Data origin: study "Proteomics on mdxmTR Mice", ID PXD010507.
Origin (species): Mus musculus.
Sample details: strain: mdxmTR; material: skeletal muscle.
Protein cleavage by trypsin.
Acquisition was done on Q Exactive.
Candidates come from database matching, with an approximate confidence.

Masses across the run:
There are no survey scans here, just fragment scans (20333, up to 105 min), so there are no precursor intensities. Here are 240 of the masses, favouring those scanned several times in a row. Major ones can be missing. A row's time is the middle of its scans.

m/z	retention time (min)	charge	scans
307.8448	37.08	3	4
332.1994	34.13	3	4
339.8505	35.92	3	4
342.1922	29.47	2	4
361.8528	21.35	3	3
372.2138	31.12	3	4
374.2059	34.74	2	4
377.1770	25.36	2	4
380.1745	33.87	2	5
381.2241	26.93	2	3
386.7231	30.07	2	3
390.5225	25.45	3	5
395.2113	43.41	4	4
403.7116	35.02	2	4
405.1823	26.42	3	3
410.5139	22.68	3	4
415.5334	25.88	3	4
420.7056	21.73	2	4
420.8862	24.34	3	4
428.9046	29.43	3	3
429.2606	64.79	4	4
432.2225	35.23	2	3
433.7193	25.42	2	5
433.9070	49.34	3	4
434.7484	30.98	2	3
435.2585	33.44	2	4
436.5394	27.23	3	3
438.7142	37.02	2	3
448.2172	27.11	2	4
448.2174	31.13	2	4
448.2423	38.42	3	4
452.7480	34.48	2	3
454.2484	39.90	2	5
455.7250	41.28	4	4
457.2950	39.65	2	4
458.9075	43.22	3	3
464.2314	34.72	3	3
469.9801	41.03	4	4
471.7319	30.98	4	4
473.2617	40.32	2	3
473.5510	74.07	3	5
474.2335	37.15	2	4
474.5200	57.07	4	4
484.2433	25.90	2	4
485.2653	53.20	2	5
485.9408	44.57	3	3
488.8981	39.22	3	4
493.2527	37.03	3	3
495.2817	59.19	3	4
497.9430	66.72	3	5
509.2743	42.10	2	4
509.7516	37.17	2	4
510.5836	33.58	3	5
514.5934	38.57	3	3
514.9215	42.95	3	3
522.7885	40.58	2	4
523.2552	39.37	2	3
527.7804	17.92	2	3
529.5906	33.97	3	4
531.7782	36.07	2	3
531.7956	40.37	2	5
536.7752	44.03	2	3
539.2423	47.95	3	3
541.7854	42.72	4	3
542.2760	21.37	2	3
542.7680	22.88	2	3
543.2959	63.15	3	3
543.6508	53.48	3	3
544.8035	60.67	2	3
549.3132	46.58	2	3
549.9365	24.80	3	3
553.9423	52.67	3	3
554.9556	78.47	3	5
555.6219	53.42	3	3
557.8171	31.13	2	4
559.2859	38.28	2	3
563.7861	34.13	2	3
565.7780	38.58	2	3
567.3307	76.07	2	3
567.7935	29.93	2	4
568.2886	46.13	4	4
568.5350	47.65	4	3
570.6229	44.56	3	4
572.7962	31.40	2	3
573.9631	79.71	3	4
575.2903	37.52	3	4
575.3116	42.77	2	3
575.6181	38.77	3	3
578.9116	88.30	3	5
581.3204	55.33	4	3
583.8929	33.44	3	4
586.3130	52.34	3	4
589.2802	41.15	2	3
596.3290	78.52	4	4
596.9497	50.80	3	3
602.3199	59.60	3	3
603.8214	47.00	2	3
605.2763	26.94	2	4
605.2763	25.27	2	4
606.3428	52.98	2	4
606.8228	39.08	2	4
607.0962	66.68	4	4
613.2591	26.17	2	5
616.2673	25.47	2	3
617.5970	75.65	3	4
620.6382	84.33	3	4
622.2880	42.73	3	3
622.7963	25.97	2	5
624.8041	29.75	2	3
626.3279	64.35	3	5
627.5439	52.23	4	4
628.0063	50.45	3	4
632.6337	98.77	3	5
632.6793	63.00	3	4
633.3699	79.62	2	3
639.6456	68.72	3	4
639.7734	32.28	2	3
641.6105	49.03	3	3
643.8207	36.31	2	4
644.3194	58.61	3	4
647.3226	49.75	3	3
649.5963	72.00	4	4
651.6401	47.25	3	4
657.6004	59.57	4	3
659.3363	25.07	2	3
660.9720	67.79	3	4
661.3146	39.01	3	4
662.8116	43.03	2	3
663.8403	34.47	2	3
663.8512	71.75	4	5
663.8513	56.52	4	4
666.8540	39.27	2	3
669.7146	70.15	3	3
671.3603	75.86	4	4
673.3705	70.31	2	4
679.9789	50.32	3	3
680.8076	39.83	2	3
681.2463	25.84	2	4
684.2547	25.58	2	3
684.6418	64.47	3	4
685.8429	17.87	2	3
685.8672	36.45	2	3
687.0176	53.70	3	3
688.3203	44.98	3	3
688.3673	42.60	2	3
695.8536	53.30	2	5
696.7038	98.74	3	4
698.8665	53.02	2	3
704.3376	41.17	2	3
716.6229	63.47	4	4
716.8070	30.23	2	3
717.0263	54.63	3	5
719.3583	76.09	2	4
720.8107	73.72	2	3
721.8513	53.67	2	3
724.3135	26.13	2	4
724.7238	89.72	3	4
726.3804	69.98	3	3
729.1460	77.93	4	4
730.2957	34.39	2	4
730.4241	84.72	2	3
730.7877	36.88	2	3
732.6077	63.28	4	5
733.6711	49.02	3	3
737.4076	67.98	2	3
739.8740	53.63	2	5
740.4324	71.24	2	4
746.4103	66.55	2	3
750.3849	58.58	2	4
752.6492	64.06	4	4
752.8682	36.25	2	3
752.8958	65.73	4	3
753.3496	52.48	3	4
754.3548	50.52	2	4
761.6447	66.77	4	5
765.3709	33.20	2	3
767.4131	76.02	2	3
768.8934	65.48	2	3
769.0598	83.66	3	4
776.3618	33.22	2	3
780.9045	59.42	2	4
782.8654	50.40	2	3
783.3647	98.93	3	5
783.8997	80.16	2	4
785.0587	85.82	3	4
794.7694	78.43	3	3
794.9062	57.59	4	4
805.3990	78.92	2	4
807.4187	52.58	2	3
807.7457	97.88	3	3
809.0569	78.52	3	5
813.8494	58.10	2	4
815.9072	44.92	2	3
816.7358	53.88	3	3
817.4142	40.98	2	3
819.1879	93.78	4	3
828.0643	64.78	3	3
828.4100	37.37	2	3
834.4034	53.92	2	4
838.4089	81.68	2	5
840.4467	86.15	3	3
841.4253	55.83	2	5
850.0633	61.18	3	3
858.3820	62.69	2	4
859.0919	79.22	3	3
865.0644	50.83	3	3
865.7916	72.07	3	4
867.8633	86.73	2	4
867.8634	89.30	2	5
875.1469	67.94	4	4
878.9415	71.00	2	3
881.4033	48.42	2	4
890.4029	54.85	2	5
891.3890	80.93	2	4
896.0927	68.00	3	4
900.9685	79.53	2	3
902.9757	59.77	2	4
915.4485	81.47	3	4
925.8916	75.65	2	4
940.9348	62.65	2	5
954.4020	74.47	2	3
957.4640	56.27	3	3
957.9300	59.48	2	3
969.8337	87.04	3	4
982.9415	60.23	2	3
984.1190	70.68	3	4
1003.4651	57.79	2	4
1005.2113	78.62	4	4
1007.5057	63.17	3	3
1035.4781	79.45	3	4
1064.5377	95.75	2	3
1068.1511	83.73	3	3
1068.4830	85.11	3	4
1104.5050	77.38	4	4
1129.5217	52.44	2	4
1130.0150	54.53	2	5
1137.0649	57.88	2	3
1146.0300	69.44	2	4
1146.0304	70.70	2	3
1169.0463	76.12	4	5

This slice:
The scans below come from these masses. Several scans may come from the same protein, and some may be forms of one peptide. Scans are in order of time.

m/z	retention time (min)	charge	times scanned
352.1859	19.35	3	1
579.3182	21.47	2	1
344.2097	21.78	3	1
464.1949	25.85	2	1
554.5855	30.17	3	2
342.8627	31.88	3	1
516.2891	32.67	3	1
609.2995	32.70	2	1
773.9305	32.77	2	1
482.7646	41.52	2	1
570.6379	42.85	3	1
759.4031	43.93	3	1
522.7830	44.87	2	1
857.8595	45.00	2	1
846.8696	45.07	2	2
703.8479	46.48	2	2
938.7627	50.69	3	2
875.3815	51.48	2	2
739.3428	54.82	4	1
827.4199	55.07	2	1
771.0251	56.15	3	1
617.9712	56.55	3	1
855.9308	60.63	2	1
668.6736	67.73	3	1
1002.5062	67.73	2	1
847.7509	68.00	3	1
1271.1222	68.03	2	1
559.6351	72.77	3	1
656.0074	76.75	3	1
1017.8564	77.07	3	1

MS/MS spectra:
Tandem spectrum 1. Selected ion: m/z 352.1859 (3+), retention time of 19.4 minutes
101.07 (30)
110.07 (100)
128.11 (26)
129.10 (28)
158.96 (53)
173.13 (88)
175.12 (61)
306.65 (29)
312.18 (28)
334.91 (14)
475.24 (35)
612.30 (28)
Peptide call: TVIEHYHR - 0.99
Fragment assignments: 110.07 = imm(H) | 173.13 = a2 | 175.12 = y1 | 306.65 = y4^2 | 312.18 = y2 | 475.24 = y3 | 612.30 = y4

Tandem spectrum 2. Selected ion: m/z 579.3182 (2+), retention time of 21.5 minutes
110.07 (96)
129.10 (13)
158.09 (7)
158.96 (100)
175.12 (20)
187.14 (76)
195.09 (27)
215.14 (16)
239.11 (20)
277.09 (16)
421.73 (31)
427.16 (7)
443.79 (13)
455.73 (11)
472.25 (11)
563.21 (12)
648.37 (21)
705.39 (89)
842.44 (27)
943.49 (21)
Peptide call: TLTHGSVVSTR - 0.99
Fragment assignments: 110.07 = imm(H) | 158.09 = y1-NH3 | 175.12 = y1 | 187.14 = a2 | 195.09 = internal-HG | 215.14 = b2 | 239.11 = internal-TH | 421.73 = y8^2 | 472.25 = y9^2 | 648.37 = y6 | 705.39 = y7 | 842.44 = y8 | 943.49 = y9

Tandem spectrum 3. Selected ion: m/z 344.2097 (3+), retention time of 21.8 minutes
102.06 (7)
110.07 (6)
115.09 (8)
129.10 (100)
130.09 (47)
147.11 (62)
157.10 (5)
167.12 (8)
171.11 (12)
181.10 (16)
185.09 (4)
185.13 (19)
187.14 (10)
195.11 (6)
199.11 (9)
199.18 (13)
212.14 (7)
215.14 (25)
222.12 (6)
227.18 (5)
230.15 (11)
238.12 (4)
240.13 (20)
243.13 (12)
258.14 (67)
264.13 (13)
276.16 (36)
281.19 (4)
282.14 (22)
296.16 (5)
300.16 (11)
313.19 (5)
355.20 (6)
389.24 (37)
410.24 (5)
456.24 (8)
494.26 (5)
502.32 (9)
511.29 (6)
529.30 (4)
Peptide call: TKPTTIIEK - 0.99
Fragment assignments: 102.06 = imm(E) | 129.10 = y1-H2O | 130.09 = y1-NH3 | 147.11 = y1 | 171.11 = internal-PT-CO | 181.10 = internal-PT-H2O | 187.14 = internal-TI-CO | 199.11 = internal-PT | 199.18 = internal-II-CO | 212.14 = b2-H2O | 215.14 = internal-TI | 227.18 = internal-II | 230.15 = b2 | 243.13 = internal-IE | 258.14 = y2-H2O | 276.16 = y2 | 282.14 = internal-PTT-H2O | 300.16 = internal-PTT | 389.24 = y3 | 410.24 = b4-H2O | 502.32 = y4 | 511.29 = b5-H2O | 529.30 = b5

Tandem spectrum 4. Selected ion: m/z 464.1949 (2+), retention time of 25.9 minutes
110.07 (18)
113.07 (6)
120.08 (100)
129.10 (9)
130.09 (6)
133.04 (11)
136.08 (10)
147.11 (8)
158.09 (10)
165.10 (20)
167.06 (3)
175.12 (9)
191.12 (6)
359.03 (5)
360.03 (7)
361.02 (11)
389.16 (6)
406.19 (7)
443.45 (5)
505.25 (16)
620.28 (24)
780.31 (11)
Peptide call: FC[+57.0215]DVC[+57.0215]AR - 0.99
Fragment assignments: 120.08 = imm(F) | 133.04 = imm(C(cam)) | 158.09 = y1-NH3 | 175.12 = y1 | 389.16 = y3-NH3 | 406.19 = y3 | 505.25 = y4 | 620.28 = y5 | 780.31 = y6

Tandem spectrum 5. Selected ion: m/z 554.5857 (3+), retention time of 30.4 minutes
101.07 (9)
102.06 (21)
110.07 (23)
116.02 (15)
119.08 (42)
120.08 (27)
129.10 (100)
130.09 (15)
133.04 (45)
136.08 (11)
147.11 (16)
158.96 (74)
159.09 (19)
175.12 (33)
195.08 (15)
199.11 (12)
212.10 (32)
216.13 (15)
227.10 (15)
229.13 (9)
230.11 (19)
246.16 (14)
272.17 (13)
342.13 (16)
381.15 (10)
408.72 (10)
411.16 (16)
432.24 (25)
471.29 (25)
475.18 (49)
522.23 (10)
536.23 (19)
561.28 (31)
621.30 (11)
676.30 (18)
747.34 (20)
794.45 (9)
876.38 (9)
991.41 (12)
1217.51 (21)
Peptide call: TQSKPEDEADEWAR - 0.99
Fragment assignments: 101.07 = imm(Q) | 102.06 = imm(E) | 159.09 = imm(W) | 175.12 = y1 | 212.10 = b2-H2O | 229.13 = y2-NH3 | 230.11 = b2 | 246.16 = y2 | 342.13 = internal-PED | 432.24 = y3 | 561.28 = y4 | 676.30 = y5 | 747.34 = y6 | 876.38 = y7 | 991.41 = y8 | 1217.51 = y10

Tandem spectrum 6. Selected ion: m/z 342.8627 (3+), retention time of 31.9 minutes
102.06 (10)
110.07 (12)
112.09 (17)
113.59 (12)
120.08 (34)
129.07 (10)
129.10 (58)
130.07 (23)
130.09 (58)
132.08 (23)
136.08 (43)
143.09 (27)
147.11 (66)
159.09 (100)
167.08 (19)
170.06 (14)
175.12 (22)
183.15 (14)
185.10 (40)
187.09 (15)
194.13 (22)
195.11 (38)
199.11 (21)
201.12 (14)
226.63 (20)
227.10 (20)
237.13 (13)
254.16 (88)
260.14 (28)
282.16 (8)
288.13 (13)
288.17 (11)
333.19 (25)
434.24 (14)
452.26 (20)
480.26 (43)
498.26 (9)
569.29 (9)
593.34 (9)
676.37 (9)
Peptide call: PRPELTWK - 0.99
Fragment assignments: 102.06 = imm(E) | 112.09 = imm(R-NH3) | 129.10 = y1-H2O | 130.09 = y1-NH3 | 147.11 = y1 | 159.09 = imm(W) | 199.11 = internal-PE-CO | 227.10 = internal-PE | 237.13 = b2-NH3 | 254.16 = b2 | 260.14 = internal-TW-CO | 288.13 = internal-TW | 288.17 = b5-H2O^2 | 333.19 = y2 | 434.24 = y3 | 452.26 = a4 | 480.26 = b4 | 593.34 = b5

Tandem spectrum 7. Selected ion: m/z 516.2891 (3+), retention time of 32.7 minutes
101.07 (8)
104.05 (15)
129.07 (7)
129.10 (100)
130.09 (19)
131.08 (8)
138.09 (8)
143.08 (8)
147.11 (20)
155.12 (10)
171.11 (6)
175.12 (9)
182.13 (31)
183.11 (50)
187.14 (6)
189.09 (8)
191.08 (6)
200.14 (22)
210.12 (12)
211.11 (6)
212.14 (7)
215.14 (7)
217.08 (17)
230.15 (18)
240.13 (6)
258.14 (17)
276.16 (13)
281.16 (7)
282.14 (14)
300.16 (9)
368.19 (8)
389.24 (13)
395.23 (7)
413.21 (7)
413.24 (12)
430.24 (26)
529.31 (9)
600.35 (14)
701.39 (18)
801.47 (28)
Against scan 3, the neutral mass is about 516.24 Da heavier. Recurring here: scan 3's y1, y2 and y3.
Peptide call: QVASMTKPTTIIEK - 0.90
Fragment assignments: 101.07 = a1 | 104.05 = imm(M) | 129.10 = y1-H2O | 130.09 = y1-NH3 | 147.11 = y1 | 200.14 = a2 | 210.12 = b2-H2O | 211.11 = b2-NH3 | 258.14 = y2-H2O | 276.16 = y2 | 281.16 = b3-H2O | 282.14 = b3-NH3 | 300.16 = internal-PTT | 368.19 = b4-H2O | 389.24 = y3 | 413.21 = b8-H2O^2 | 413.24 = internal-PTTI | 701.39 = y13-NH3^2 | 801.47 = y7

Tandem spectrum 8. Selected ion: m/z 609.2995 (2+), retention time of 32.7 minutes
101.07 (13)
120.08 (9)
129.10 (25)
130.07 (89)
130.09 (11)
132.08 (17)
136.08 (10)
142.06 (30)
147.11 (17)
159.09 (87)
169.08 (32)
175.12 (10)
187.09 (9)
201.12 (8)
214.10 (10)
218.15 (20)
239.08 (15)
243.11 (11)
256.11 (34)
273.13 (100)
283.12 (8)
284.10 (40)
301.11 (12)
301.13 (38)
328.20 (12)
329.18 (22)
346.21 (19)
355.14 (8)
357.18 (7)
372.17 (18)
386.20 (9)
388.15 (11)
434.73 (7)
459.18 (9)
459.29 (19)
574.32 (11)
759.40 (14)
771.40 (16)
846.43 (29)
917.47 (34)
Peptide call: NWASGQDLQAK - 0.99
Fragment assignments: 101.07 = imm(Q) | 129.10 = y1-H2O | 130.09 = y1-NH3 | 147.11 = y1 | 159.09 = imm(W) | 201.12 = y2-NH3 | 218.15 = y2 | 273.13 = a2 | 283.12 = b2-H2O | 284.10 = b2-NH3 | 301.11 = internal-GQD | 301.13 = b2 | 328.20 = y3-H2O | 329.18 = y3-NH3 | 346.21 = y3 | 355.14 = b3-NH3 | 357.18 = internal-QDL | 372.17 = b3 | 388.15 = internal-SGQD | 459.29 = y4 | 574.32 = y5 | 759.40 = y7 | 846.43 = y8 | 917.47 = y9

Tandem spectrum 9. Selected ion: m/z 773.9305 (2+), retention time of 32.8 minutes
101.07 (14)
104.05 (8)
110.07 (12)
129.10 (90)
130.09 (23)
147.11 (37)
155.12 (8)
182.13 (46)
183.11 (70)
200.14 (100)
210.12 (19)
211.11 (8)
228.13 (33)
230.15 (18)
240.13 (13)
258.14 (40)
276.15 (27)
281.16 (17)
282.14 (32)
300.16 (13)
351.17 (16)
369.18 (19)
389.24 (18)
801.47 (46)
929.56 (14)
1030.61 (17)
The same neutral mass as scan 7, at another charge and at about the same time. The peaks in common include that scan's y1, y2, y3 and y7.
Peptide call: QVASMTKPTTIIEK - 0.99
Fragment assignments: 101.07 = a1 | 104.05 = imm(M) | 129.10 = y1-H2O | 130.09 = y1-NH3 | 147.11 = y1 | 200.14 = a2 | 210.12 = b2-H2O | 211.11 = b2-NH3 | 228.13 = b2 | 230.15 = internal-TK | 258.14 = y2-H2O | 276.15 = y2 | 281.16 = b3-H2O | 282.14 = b3-NH3 | 300.16 = internal-PTT | 369.18 = b4-NH3 | 389.24 = y3 | 801.47 = y7 | 929.56 = y8 | 1030.61 = y9

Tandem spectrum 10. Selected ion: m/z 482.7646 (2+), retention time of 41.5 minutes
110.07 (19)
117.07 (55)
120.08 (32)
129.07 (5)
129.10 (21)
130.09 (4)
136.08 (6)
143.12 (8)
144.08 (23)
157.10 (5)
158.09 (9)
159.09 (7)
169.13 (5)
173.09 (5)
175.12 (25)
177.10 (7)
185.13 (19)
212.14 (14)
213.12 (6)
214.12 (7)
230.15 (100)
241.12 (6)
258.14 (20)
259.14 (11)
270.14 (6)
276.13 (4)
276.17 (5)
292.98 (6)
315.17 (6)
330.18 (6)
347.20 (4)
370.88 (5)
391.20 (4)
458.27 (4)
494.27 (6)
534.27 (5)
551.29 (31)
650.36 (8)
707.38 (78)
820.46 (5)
Peptide call: [+57.0215]-SLGVGFATR - 0.85
Fragment assignments: 117.07 = a1 | 120.08 = imm(F) | 129.10 = internal-GV-CO | 157.10 = internal-GV | 158.09 = y1-NH3 | 173.09 = internal-AT | 175.12 = y1 | 214.12 = internal-GVG | 230.15 = a2 | 258.14 = b2 | 259.14 = y2-NH3 | 276.13 = internal-GFA | 276.17 = y2 | 315.17 = b3 | 330.18 = y3-NH3 | 347.20 = y3 | 494.27 = y4 | 534.27 = y5-NH3 | 551.29 = y5 | 650.36 = y6 | 707.38 = y7 | 820.46 = y8

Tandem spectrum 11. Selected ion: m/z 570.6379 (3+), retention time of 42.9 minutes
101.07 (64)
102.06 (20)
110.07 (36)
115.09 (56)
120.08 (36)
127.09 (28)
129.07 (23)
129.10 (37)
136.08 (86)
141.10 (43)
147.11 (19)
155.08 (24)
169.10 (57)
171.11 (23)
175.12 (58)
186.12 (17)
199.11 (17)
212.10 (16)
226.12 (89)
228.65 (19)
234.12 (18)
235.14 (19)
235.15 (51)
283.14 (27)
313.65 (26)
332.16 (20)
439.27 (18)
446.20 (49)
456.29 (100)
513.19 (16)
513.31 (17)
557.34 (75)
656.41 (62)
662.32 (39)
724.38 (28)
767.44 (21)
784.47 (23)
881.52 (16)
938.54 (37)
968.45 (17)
Peptide call: GAPAYNPTGPQVTPLAR - 0.99
Fragment assignments: 101.07 = a2 | 127.09 = internal-GP-CO | 129.07 = b2 | 136.08 = imm(Y) | 141.10 = internal-AP-CO | 155.08 = internal-GP | 169.10 = internal-AP | 171.11 = internal-PT-CO | 175.12 = y1 | 199.11 = internal-PT | 212.10 = internal-NP | 226.12 = b3 | 228.65 = y4^2 | 283.14 = internal-GPQ | 332.16 = internal-PAY | 439.27 = y4-NH3 | 446.20 = internal-PAYN | 456.29 = y4 | 557.34 = y5 | 656.41 = y6 | 767.44 = y7-NH3 | 784.47 = y7 | 881.52 = y8 | 938.54 = y9

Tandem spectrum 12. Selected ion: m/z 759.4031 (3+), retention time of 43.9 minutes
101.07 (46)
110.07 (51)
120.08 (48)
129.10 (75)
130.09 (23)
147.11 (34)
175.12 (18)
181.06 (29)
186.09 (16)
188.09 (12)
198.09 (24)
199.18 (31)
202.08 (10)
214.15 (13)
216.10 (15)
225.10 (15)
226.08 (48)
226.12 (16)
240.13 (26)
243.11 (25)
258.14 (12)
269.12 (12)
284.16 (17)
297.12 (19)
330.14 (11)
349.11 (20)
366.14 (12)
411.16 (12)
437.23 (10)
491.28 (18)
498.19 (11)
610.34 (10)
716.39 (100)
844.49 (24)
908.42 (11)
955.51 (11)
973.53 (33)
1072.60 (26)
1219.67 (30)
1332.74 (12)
Peptide call: QNANSQLSTLFVEKPQTGSVK - 0.90
Fragment assignments: 101.07 = a1 | 120.08 = imm(F) | 129.10 = y1-H2O | 130.09 = y1-NH3 | 147.11 = y1 | 186.09 = internal-NA | 198.09 = internal-SQ-H2O | 202.08 = internal-NS | 216.10 = internal-SQ | 225.10 = b2-H2O | 226.08 = b2-NH3 | 226.12 = internal-PQ | 240.13 = internal-EK-H2O | 243.11 = b2 | 258.14 = internal-EK | 297.12 = b3-NH3 | 330.14 = internal-NSQ | 411.16 = b4-NH3 | 491.28 = y5 | 498.19 = b5-NH3 | 610.34 = y11^2 | 716.39 = y7 | 844.49 = y8 | 955.51 = y9-H2O | 973.53 = y9 | 1072.60 = y10 | 1219.67 = y11

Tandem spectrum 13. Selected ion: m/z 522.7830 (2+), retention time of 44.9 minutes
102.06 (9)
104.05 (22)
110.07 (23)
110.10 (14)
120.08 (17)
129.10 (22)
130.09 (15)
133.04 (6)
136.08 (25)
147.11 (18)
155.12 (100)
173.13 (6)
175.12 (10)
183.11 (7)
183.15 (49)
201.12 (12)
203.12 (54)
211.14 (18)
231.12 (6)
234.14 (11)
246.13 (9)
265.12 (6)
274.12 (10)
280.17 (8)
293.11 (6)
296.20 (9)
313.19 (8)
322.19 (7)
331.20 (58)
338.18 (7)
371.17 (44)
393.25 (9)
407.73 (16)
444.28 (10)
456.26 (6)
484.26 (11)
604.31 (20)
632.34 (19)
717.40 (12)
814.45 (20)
Peptide call: VMPIC[+57.0215]LPSK - 0.99
Fragment assignments: 104.05 = imm(M) | 129.10 = y1-H2O | 130.09 = y1-NH3 | 133.04 = imm(C(cam)) | 147.11 = y1 | 203.12 = a2 | 231.12 = b2 | 234.14 = y2 | 313.19 = y3-H2O | 331.20 = y3 | 371.17 = internal-PIC[+57.0215] | 407.73 = y7^2 | 444.28 = y4 | 484.26 = internal-PIC[+57.0215]L | 604.31 = y5 | 717.40 = y6 | 814.45 = y7

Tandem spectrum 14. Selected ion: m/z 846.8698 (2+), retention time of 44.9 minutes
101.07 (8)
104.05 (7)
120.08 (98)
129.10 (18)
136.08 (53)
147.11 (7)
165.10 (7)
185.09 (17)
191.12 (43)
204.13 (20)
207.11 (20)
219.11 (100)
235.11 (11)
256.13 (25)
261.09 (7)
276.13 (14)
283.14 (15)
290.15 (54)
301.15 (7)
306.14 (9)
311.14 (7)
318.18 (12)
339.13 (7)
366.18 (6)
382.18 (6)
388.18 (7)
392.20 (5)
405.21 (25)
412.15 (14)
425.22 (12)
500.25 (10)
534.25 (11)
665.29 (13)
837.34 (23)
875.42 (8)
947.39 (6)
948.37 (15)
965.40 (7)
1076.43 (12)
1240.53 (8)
Peptide call: FAAYFQQGDMESNGK - 0.99
Fragment assignments: 101.07 = imm(Q) | 104.05 = imm(M) | 120.08 = imm(F) | 129.10 = y1-H2O | 136.08 = imm(Y) | 147.11 = y1 | 191.12 = a2 | 204.13 = y2 | 207.11 = internal-AY-CO | 219.11 = b2 | 235.11 = internal-AY | 261.09 = internal-ME | 276.13 = internal-FQ | 283.14 = internal-YF-CO | 290.15 = b3 | 301.15 = y3-NH3 | 306.14 = internal-AAY | 311.14 = internal-YF | 318.18 = y3 | 382.18 = internal-AYF | 388.18 = y4-NH3 | 405.21 = y4 | 534.25 = y5 | 665.29 = y6 | 837.34 = y8 | 947.39 = y9-H2O | 948.37 = y9-NH3 | 965.40 = y9 | 1076.43 = y10-NH3 | 1240.53 = y11

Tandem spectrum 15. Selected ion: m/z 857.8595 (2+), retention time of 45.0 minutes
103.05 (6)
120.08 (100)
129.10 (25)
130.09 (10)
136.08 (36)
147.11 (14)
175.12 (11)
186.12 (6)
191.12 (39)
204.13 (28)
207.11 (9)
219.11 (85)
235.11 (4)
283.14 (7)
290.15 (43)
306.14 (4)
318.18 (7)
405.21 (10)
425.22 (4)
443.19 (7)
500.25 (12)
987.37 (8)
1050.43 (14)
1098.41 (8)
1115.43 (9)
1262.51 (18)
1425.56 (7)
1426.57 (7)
Against scan 14, the neutral mass is about 21.98 Da heavier. Recurring here: scan 14's b2, b3, y1, y2, y3 and y4. Shifted by that mass: scan 14's y9 to 987.37, y11 to 1262.51.
Peptide call: FAAYFQQGDMESNGK plus a sodium ion in place of a proton (+21.982 Da), site not determined - 0.90
Fragment assignments: 120.08 = imm(F) | 129.10 = y1-H2O | 130.09 = y1-NH3 | 136.08 = imm(Y) | 147.11 = y1 | 186.12 = y2-H2O | 191.12 = a2 | 204.13 = y2 | 207.11 = internal-AY-CO | 219.11 = b2 | 235.11 = internal-AY | 290.15 = b3 | 306.14 = internal-AAY | 318.18 = y3 | 405.21 = y4 | 987.37 = y9 | 1050.43 = b9 | 1098.41 = y10-NH3 | 1115.43 = y10 | 1262.51 = y11 | 1425.56 = y12 | 1426.57 = y12 isotope

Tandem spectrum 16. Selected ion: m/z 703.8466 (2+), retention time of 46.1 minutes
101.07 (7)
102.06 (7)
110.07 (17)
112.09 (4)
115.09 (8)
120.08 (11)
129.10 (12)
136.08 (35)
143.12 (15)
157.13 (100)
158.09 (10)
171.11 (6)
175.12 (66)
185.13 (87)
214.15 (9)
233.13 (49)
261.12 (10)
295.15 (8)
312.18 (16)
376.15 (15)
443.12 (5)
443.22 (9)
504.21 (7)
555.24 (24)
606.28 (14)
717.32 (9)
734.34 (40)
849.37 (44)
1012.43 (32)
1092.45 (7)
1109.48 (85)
Peptide call: ALLPYDQYMHR - 0.99
Fragment assignments: 101.07 = imm(Q) | 110.07 = imm(H) | 112.09 = imm(R-NH3) | 136.08 = imm(Y) | 157.13 = a2 | 158.09 = y1-NH3 | 175.12 = y1 | 185.13 = b2 | 233.13 = internal-PY-CO | 261.12 = internal-PY | 295.15 = y2-NH3 | 312.18 = y2 | 376.15 = internal-PYD | 443.22 = y3 | 504.21 = internal-PYDQ | 555.24 = y8^2 | 606.28 = y4 | 717.32 = y5-NH3 | 734.34 = y5 | 849.37 = y6 | 1012.43 = y7 | 1092.45 = y8-NH3 | 1109.48 = y8

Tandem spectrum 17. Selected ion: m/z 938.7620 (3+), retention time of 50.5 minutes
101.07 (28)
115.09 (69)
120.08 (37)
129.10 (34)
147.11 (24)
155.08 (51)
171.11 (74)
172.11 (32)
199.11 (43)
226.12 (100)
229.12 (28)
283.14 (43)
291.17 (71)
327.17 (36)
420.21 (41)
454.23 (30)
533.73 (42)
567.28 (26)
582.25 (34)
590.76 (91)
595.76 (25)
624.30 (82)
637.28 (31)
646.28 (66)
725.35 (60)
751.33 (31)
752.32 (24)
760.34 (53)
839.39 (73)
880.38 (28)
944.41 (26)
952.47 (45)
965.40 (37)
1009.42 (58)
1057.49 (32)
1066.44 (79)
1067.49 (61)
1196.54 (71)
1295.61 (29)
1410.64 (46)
Peptide call: TPGATGHEEEGPQLDVEDLNTGFEGSK - 0.99
Fragment assignments: 101.07 = imm(Q) | 120.08 = imm(F) | 129.10 = y1-H2O | 147.11 = y1 | 155.08 = internal-PG | 171.11 = a2 | 199.11 = b2 | 226.12 = internal-PQ | 229.12 = internal-LD | 283.14 = internal-GPQ | 291.17 = y3 | 327.17 = b4 | 420.21 = y4 | 454.23 = internal-PQLD | 533.73 = b11^2 | 567.28 = y5 | 582.25 = b12^2 | 624.30 = y6 | 637.28 = b13-H2O^2 | 646.28 = b13^2 | 725.35 = y7 | 751.33 = b8 | 760.34 = b15^2 | 839.39 = y8 | 880.38 = b9 | 952.47 = y9 | 1009.42 = b10 | 1066.44 = b11 | 1067.49 = y10 | 1196.54 = y11 | 1295.61 = y12 | 1410.64 = y13

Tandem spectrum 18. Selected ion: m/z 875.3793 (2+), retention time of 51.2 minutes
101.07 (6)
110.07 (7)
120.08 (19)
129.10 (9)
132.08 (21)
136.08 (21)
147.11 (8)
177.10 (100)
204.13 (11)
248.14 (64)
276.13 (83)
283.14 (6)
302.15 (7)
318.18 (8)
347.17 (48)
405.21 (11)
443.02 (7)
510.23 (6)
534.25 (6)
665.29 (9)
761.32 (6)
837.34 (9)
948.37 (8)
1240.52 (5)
Against scan 14, the neutral mass is about 57.02 Da heavier. Shared peaks include that scan's y1, y2, y3, y4, y5, y6, y8 and y11. Shifted by that mass: scan 14's b2 to 276.13, b3 to 347.17.
Peptide call: [+57.0215]-FAAYFQQGDMESNGK - 0.75
Fragment assignments: 101.07 = imm(Q) | 120.08 = imm(F) | 129.10 = y1-H2O | 136.08 = imm(Y) | 147.11 = y1 | 177.10 = a1 | 204.13 = y2 | 248.14 = a2 | 276.13 = b2 | 318.18 = y3 | 347.17 = b3 | 405.21 = y4 | 510.23 = b4 | 534.25 = y5 | 665.29 = y6 | 837.34 = y8 | 948.37 = y9-NH3 | 1240.52 = y11

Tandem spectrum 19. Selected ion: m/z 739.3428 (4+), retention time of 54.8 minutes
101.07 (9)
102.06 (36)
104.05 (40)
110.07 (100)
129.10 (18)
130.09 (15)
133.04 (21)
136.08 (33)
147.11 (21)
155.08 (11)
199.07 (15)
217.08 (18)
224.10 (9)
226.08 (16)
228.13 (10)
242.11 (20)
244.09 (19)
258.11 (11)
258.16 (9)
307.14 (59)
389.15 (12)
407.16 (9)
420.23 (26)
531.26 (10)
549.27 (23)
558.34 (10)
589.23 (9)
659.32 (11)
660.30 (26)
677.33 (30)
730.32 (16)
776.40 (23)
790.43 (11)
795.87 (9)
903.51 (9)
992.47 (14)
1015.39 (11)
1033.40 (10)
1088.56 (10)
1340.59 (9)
Peptide call: ENYLSEHC[+57.0215]PPLHIPGSMSEVQELC[+57.0215]K - 0.99
Fragment assignments: 101.07 = imm(Q) | 102.06 = a1 | 104.05 = imm(M) | 110.07 = imm(H) | 129.10 = y1-H2O | 130.09 = y1-NH3 | 133.04 = imm(C(cam)) | 136.08 = imm(Y) | 147.11 = y1 | 155.08 = internal-PG | 199.07 = internal-SE-H2O | 217.08 = internal-SE | 224.10 = internal-PGS-H2O | 226.08 = b2-H2O | 228.13 = internal-VQ | 242.11 = internal-PGS | 244.09 = b2 | 258.11 = internal-QE | 307.14 = y2 | 389.15 = b3-H2O | 407.16 = b3 | 420.23 = y3 | 531.26 = y4-H2O | 549.27 = y4 | 558.34 = internal-PPLHI | 589.23 = internal-PGSMSE | 659.32 = y5-H2O | 660.30 = y5-NH3 | 677.33 = y5 | 730.32 = b12-H2O^2 | 776.40 = y6 | 795.87 = b13^2 | 992.47 = y8 | 1015.39 = b8-H2O | 1033.40 = b8 | 1340.59 = b11

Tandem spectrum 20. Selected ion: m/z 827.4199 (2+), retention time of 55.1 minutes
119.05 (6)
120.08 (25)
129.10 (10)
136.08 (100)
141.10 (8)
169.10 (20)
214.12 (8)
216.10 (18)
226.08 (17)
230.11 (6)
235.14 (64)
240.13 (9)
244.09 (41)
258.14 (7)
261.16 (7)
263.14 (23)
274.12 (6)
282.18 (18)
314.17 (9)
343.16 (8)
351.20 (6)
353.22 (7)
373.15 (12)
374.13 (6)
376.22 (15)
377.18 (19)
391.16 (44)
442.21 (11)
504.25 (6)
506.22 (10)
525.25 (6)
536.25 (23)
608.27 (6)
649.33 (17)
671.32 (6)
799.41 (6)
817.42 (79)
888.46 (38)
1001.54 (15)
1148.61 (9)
Peptide call: YVNEFLAPALC[+57.0215]TQK - 0.99
Fragment assignments: 120.08 = imm(F) | 129.10 = y1-H2O | 136.08 = imm(Y) | 141.10 = internal-AP-CO | 169.10 = internal-AP | 214.12 = internal-VN | 216.10 = internal-NE-CO | 226.08 = internal-NE-H2O | 230.11 = internal-TQ | 235.14 = a2 | 240.13 = internal-APA | 244.09 = internal-NE | 258.14 = y2-NH3 | 261.16 = internal-FL | 263.14 = b2 | 274.12 = internal-LC[+57.0215] | 282.18 = internal-LAP | 343.16 = internal-VNE | 353.22 = internal-LAPA | 373.15 = internal-NEF-H2O | 376.22 = y3 | 377.18 = b3 | 391.16 = internal-NEF | 442.21 = internal-PALC[+57.0215] | 504.25 = internal-NEFL | 506.22 = b4 | 536.25 = y4 | 649.33 = y5 | 671.32 = internal-PALC[+57.0215]TQ | 799.41 = y7-H2O | 817.42 = y7 | 888.46 = y8 | 1001.54 = y9 | 1148.61 = y10

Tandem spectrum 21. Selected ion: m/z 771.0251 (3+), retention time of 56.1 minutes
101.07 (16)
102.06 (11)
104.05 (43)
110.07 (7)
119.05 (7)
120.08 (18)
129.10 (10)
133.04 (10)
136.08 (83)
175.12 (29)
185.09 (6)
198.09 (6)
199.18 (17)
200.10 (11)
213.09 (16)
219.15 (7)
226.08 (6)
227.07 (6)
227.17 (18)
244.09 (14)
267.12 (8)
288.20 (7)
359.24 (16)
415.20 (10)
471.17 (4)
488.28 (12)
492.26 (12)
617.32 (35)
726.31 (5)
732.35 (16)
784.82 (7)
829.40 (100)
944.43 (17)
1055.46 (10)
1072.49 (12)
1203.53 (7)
Peptide call: ILAQMTGTEYMQDPDEEALR - 0.99
Fragment assignments: 101.07 = imm(Q) | 102.06 = imm(E) | 104.05 = imm(M) | 136.08 = imm(Y) | 175.12 = y1 | 185.09 = internal-DP-CO | 199.18 = a2 | 200.10 = internal-AQ | 213.09 = internal-DP | 227.17 = b2 | 244.09 = internal-QD | 288.20 = y2 | 359.24 = y3 | 415.20 = y7^2 | 471.17 = internal-PDEE | 488.28 = y4 | 617.32 = y5 | 732.35 = y6 | 829.40 = y7 | 944.43 = y8 | 1055.46 = y9-NH3 | 1072.49 = y9 | 1203.53 = y10

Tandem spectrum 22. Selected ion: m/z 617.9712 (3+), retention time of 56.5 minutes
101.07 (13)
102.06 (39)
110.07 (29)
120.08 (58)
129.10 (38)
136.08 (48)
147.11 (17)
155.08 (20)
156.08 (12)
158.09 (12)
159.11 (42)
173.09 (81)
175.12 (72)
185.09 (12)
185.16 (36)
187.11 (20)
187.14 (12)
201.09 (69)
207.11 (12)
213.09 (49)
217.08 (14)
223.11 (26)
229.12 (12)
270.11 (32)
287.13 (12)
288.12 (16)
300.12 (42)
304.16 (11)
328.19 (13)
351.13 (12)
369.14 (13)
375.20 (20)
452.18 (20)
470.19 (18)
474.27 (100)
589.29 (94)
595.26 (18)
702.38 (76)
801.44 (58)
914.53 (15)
Peptide call: AESYPDSSTLVIDVAER - 0.99
Fragment assignments: 102.06 = imm(E) | 136.08 = imm(Y) | 158.09 = y1-NH3 | 173.09 = a2 | 175.12 = y1 | 185.09 = internal-PD-CO | 201.09 = b2 | 213.09 = internal-PD | 217.08 = internal-ES | 229.12 = internal-ID | 270.11 = b3-H2O | 287.13 = y2-NH3 | 288.12 = b3 | 300.12 = internal-PDS | 304.16 = y2 | 328.19 = internal-VID | 375.20 = y3 | 474.27 = y4 | 589.29 = y5 | 702.38 = y6 | 801.44 = y7 | 914.53 = y8

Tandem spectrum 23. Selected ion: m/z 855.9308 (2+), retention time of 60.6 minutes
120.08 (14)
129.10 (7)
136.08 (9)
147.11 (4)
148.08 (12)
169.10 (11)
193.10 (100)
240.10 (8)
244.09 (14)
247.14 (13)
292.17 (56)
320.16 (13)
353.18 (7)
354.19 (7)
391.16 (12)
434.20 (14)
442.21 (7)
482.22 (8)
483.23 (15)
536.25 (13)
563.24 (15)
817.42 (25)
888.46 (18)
Against scan 20, this peptide measures about 57.02 Da heavier. The peaks in common include scan 20's y4, y7 and y8. Moved by the same mass: that scan's b2 to 320.16, b3 to 434.20, b4 to 563.24.
Peptide call: [+57.0215]-YVNEFLAPALC[+57.0215]TQK - 0.70
Fragment assignments: 120.08 = imm(F) | 129.10 = y1-H2O | 136.08 = imm(Y) | 147.11 = y1 | 169.10 = internal-AP | 193.10 = a1 | 244.09 = internal-NE | 292.17 = a2 | 320.16 = b2 | 391.16 = internal-NEF | 434.20 = b3 | 442.21 = internal-PALC[+57.0215] | 536.25 = y4 | 563.24 = b4 | 817.42 = y7 | 888.46 = y8

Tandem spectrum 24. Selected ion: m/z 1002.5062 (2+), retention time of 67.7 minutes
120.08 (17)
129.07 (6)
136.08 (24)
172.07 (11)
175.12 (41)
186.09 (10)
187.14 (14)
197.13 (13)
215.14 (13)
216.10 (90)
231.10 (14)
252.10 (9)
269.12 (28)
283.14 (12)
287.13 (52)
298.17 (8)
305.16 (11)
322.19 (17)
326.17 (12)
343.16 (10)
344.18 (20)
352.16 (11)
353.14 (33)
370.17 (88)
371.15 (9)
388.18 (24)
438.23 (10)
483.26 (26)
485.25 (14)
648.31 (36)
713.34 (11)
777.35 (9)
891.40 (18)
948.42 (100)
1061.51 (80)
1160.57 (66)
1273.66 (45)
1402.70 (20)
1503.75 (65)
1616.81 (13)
Peptide call: TNATITELVIGNEYYFR - 0.99
Fragment assignments: 120.08 = imm(F) | 136.08 = imm(Y) | 172.07 = internal-GN | 175.12 = y1 | 186.09 = internal-NA | 187.14 = internal-TI-CO | 197.13 = internal-TI-H2O | 215.14 = internal-TI | 216.10 = b2 | 231.10 = internal-TE | 269.12 = b3-H2O | 287.13 = b3 | 305.16 = y2-NH3 | 322.19 = y2 | 326.17 = internal-ITE-H2O | 344.18 = internal-ITE | 370.17 = b4-H2O | 371.15 = b4-NH3 | 388.18 = b4 | 483.26 = b5-H2O | 485.25 = y3 | 648.31 = y4 | 713.34 = b7-H2O | 777.35 = y5 | 891.40 = y6 | 948.42 = y7 | 1061.51 = y8 | 1160.57 = y9 | 1273.66 = y10 | 1402.70 = y11 | 1503.75 = y12

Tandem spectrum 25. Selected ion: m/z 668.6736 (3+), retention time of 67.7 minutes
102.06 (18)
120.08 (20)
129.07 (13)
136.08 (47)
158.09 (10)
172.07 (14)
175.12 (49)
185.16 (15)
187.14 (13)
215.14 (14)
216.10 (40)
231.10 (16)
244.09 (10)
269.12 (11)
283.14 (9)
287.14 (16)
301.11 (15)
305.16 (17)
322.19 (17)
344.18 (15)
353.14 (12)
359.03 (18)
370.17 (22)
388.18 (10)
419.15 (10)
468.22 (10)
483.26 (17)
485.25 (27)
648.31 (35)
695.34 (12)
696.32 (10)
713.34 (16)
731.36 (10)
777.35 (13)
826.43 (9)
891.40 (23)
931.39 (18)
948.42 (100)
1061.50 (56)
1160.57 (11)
The same neutral mass as scan 24, in a different charge state and at about the same time. Recurring here: scan 24's y2, y3, y4, y5, y6, y7, y8 and y9.
Peptide call: TNATITELVIGNEYYFR - 0.99
Fragment assignments: 102.06 = imm(E) | 120.08 = imm(F) | 136.08 = imm(Y) | 158.09 = y1-NH3 | 172.07 = internal-GN | 175.12 = y1 | 187.14 = internal-TI-CO | 215.14 = internal-TI | 216.10 = b2 | 231.10 = internal-TE | 244.09 = internal-NE | 269.12 = b3-H2O | 287.14 = b3 | 301.11 = internal-GNE | 305.16 = y2-NH3 | 322.19 = y2 | 344.18 = internal-ITE | 370.17 = b4-H2O | 388.18 = b4 | 468.22 = y3-NH3 | 483.26 = b5-H2O | 485.25 = y3 | 648.31 = y4 | 713.34 = b7-H2O | 731.36 = b7 | 777.35 = y5 | 826.43 = b8-H2O | 891.40 = y6 | 931.39 = y7-NH3 | 948.42 = y7 | 1061.50 = y8 | 1160.57 = y9

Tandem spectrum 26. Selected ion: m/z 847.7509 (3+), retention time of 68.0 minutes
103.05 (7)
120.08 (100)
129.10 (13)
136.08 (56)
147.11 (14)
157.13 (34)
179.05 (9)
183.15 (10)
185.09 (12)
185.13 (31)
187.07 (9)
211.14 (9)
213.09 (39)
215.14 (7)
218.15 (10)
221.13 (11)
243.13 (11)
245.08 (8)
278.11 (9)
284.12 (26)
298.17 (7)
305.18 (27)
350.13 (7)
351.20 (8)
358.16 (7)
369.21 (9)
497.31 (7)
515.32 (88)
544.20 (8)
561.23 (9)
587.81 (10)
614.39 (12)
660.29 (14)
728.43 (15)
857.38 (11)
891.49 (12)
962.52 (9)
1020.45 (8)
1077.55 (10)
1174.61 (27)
Peptide call: ALIEDEGEYVFTPDAYNVPLSAK - 0.99
Fragment assignments: 120.08 = imm(F) | 129.10 = y1-H2O | 136.08 = imm(Y) | 147.11 = y1 | 157.13 = a2 | 183.15 = internal-PL-CO | 185.09 = internal-PD-CO | 185.13 = b2 | 187.07 = internal-EG | 211.14 = internal-PL | 213.09 = internal-PD | 215.14 = internal-IE-CO | 218.15 = y2 | 243.13 = internal-IE | 245.08 = internal-ED | 278.11 = internal-YN | 284.12 = internal-PDA | 298.17 = internal-PLS | 305.18 = y3 | 350.13 = internal-GEY | 358.16 = internal-IED | 369.21 = internal-PLSA | 497.31 = y5-H2O | 515.32 = y5 | 561.23 = internal-PDAYN | 587.81 = y11^2 | 614.39 = y6 | 660.29 = internal-PDAYNV | 728.43 = y7 | 857.38 = b8 | 891.49 = y8 | 962.52 = y9 | 1020.45 = b9 | 1077.55 = y10 | 1174.61 = y11

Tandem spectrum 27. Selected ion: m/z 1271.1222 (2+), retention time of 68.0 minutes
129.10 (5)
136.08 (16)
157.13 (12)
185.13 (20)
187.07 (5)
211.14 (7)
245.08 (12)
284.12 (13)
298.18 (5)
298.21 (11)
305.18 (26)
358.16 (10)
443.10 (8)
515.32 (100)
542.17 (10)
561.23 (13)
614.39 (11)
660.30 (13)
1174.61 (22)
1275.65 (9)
The same neutral mass as scan 26, at another charge and at about the same time. The peaks in common include that scan's b2, y3, y5, y6 and y11.
Peptide call: ALIEDEGEYVFTPDAYNVPLSAK - 0.90
Fragment assignments: 129.10 = y1-H2O | 136.08 = imm(Y) | 157.13 = a2 | 185.13 = b2 | 187.07 = internal-EG | 211.14 = internal-PL | 245.08 = internal-ED | 284.12 = internal-PDA | 298.18 = internal-PLS | 298.21 = b3 | 305.18 = y3 | 358.16 = internal-IED | 515.32 = y5 | 561.23 = internal-PDAYN | 614.39 = y6 | 660.30 = internal-PDAYNV | 1174.61 = y11 | 1275.65 = y12

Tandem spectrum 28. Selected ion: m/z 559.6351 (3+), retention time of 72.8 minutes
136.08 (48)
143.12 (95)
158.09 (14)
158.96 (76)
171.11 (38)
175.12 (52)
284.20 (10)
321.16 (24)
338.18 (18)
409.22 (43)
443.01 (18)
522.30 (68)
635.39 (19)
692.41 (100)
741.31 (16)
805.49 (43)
Peptide call: GLGTDEDAIIGILAYR - 0.99
Fragment assignments: 136.08 = imm(Y) | 143.12 = a2 | 158.09 = y1-NH3 | 171.11 = b2 | 175.12 = y1 | 284.20 = internal-IIG | 321.16 = y2-NH3 | 338.18 = y2 | 409.22 = y3 | 522.30 = y4 | 635.39 = y5 | 692.41 = y6 | 741.31 = b8-H2O | 805.49 = y7

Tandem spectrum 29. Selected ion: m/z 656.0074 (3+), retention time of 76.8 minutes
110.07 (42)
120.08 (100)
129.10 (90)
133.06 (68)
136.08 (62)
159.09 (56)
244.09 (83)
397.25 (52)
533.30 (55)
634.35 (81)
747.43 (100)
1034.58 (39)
Peptide call: DQLGGWFQSSLLTSVATR - 0.90
Fragment assignments: 120.08 = imm(F) | 159.09 = imm(W) | 244.09 = b2 | 533.30 = y5 | 634.35 = y6 | 747.43 = y7 | 1034.58 = y10

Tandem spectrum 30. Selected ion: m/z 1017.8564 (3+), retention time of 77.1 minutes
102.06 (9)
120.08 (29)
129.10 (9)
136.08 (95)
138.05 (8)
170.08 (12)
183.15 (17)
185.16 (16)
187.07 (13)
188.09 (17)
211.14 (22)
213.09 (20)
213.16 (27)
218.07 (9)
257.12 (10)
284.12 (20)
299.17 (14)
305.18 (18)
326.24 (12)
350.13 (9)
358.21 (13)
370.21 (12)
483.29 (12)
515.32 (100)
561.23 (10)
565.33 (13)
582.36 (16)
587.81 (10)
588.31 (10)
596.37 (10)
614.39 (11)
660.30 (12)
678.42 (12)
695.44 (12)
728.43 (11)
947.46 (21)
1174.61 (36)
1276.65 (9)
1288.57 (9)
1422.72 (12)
Against scan 26, this peptide measures about 510.32 Da heavier. Recurring here: that scan's y3, y5, y6, y7, y11 and y11^2. Moved by the same mass: scan 26's b2 to 695.44 (b7 here).
Peptide call: LVIANALIEDEGEYVFTPDAYNVPLSAK - 0.90
Fragment assignments: 102.06 = imm(E) | 120.08 = imm(F) | 129.10 = y1-H2O | 136.08 = imm(Y) | 183.15 = internal-PL-CO | 185.16 = a2 | 187.07 = internal-EG | 211.14 = internal-PL | 213.09 = internal-PD | 213.16 = b2 | 257.12 = internal-ANA | 284.12 = internal-PDA | 299.17 = internal-IAN | 305.18 = y3 | 326.24 = b3 | 350.13 = internal-GEY | 370.21 = internal-IANA | 515.32 = y5 | 561.23 = internal-PDAYN | 565.33 = b6-NH3 | 582.36 = b6 | 587.81 = y11^2 | 588.31 = y11^2 isotope | 596.37 = y6-H2O | 614.39 = y6 | 660.30 = internal-PDAYNV | 678.42 = b7-NH3 | 695.44 = b7 | 728.43 = y7 | 1174.61 = y11 | 1422.72 = y13

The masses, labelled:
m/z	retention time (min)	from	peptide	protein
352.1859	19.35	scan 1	TVIEHYHR	Mybpc1
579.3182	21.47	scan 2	TLTHGSVVSTR	Fabp3
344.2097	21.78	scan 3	TKPTTIIEK	Fabp3
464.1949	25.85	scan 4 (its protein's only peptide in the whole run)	FC[+57.0215]DVC[+57.0215]AR	Stac3 (rests on one peptide)
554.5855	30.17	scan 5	TQSKPEDEADEWAR	Ldb3
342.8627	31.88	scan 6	PRPELTWK	Mybpc1
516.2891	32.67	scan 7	QVASMTKPTTIIEK	Fabp3
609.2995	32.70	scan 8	NWASGQDLQAK	Ndufa7
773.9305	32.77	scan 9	QVASMTKPTTIIEK	Fabp3
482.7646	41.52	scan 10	[+57.0215]-SLGVGFATR	Fabp3
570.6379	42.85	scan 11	GAPAYNPTGPQVTPLAR	Ldb3
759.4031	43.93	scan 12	QNANSQLSTLFVEKPQTGSVK	Mybpc1
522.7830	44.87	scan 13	VMPIC[+57.0215]LPSK	Hp
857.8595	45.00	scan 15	FAAYFQQGDMESNGK with a sodium ion in place of a proton (+21.982 Da); the site is not settled	Gpi
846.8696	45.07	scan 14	FAAYFQQGDMESNGK	Gpi
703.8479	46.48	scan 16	ALLPYDQYMHR	Gpi
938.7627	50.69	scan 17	TPGATGHEEEGPQLDVEDLNTGFEGSK	Srl
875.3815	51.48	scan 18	[+57.0215]-FAAYFQQGDMESNGK (uncertain)	Gpi, if the peptide is right
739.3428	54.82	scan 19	ENYLSEHC[+57.0215]PPLHIPGSMSEVQELC[+57.0215]K	Tnni2
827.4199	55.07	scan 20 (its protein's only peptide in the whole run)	YVNEFLAPALC[+57.0215]TQK	Eno1 (rests on one peptide)
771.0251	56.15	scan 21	ILAQMTGTEYMQDPDEEALR	Ldb3
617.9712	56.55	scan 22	AESYPDSSTLVIDVAER	Mybpc1
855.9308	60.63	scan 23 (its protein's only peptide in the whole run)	[+57.0215]-YVNEFLAPALC[+57.0215]TQK (uncertain)	Eno1, if the peptide is right (rests on one peptide)
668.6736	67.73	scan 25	TNATITELVIGNEYYFR	Mybpc1
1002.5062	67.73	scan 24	TNATITELVIGNEYYFR	Mybpc1
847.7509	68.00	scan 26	ALIEDEGEYVFTPDAYNVPLSAK	Mybpc1
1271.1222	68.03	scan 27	ALIEDEGEYVFTPDAYNVPLSAK	Mybpc1
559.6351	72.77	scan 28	GLGTDEDAIIGILAYR	Anxa4
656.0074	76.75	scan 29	DQLGGWFQSSLLTSVATR	Iars2
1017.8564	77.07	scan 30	LVIANALIEDEGEYVFTPDAYNVPLSAK	Mybpc1

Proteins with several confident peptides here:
- Scans 1, 6, 12, 22, 24, 25, 26, 27 and 30: 7 peptides of Myosin-binding protein C, slow-type (Mybpc1, A0A571BEN1). These scans cover residues 37-57, 475-502, 562-578, 836-843 and 949-973 of its 1139 residues.
- Scans 2, 3, 7, 9 and 10: 4 peptides of Fatty acid-binding protein, heart (Fabp3, P11404). These scans cover residues 23-45 and 117-127 of its 133 residues.
- Scans 5, 11 and 21: 3 peptides of LIM domain-binding protein 3 (Ldb3, Q9JKS4). These scans cover residues 249-262, 274-293 and 513-529 of its 723 residues.
- Scans 14, 15 and 16: 2 peptides of Glucose-6-phosphate isomerase (Gpi, P06745). These scans cover residues 337-362 of its 558 residues. Scan 18 may belong here too.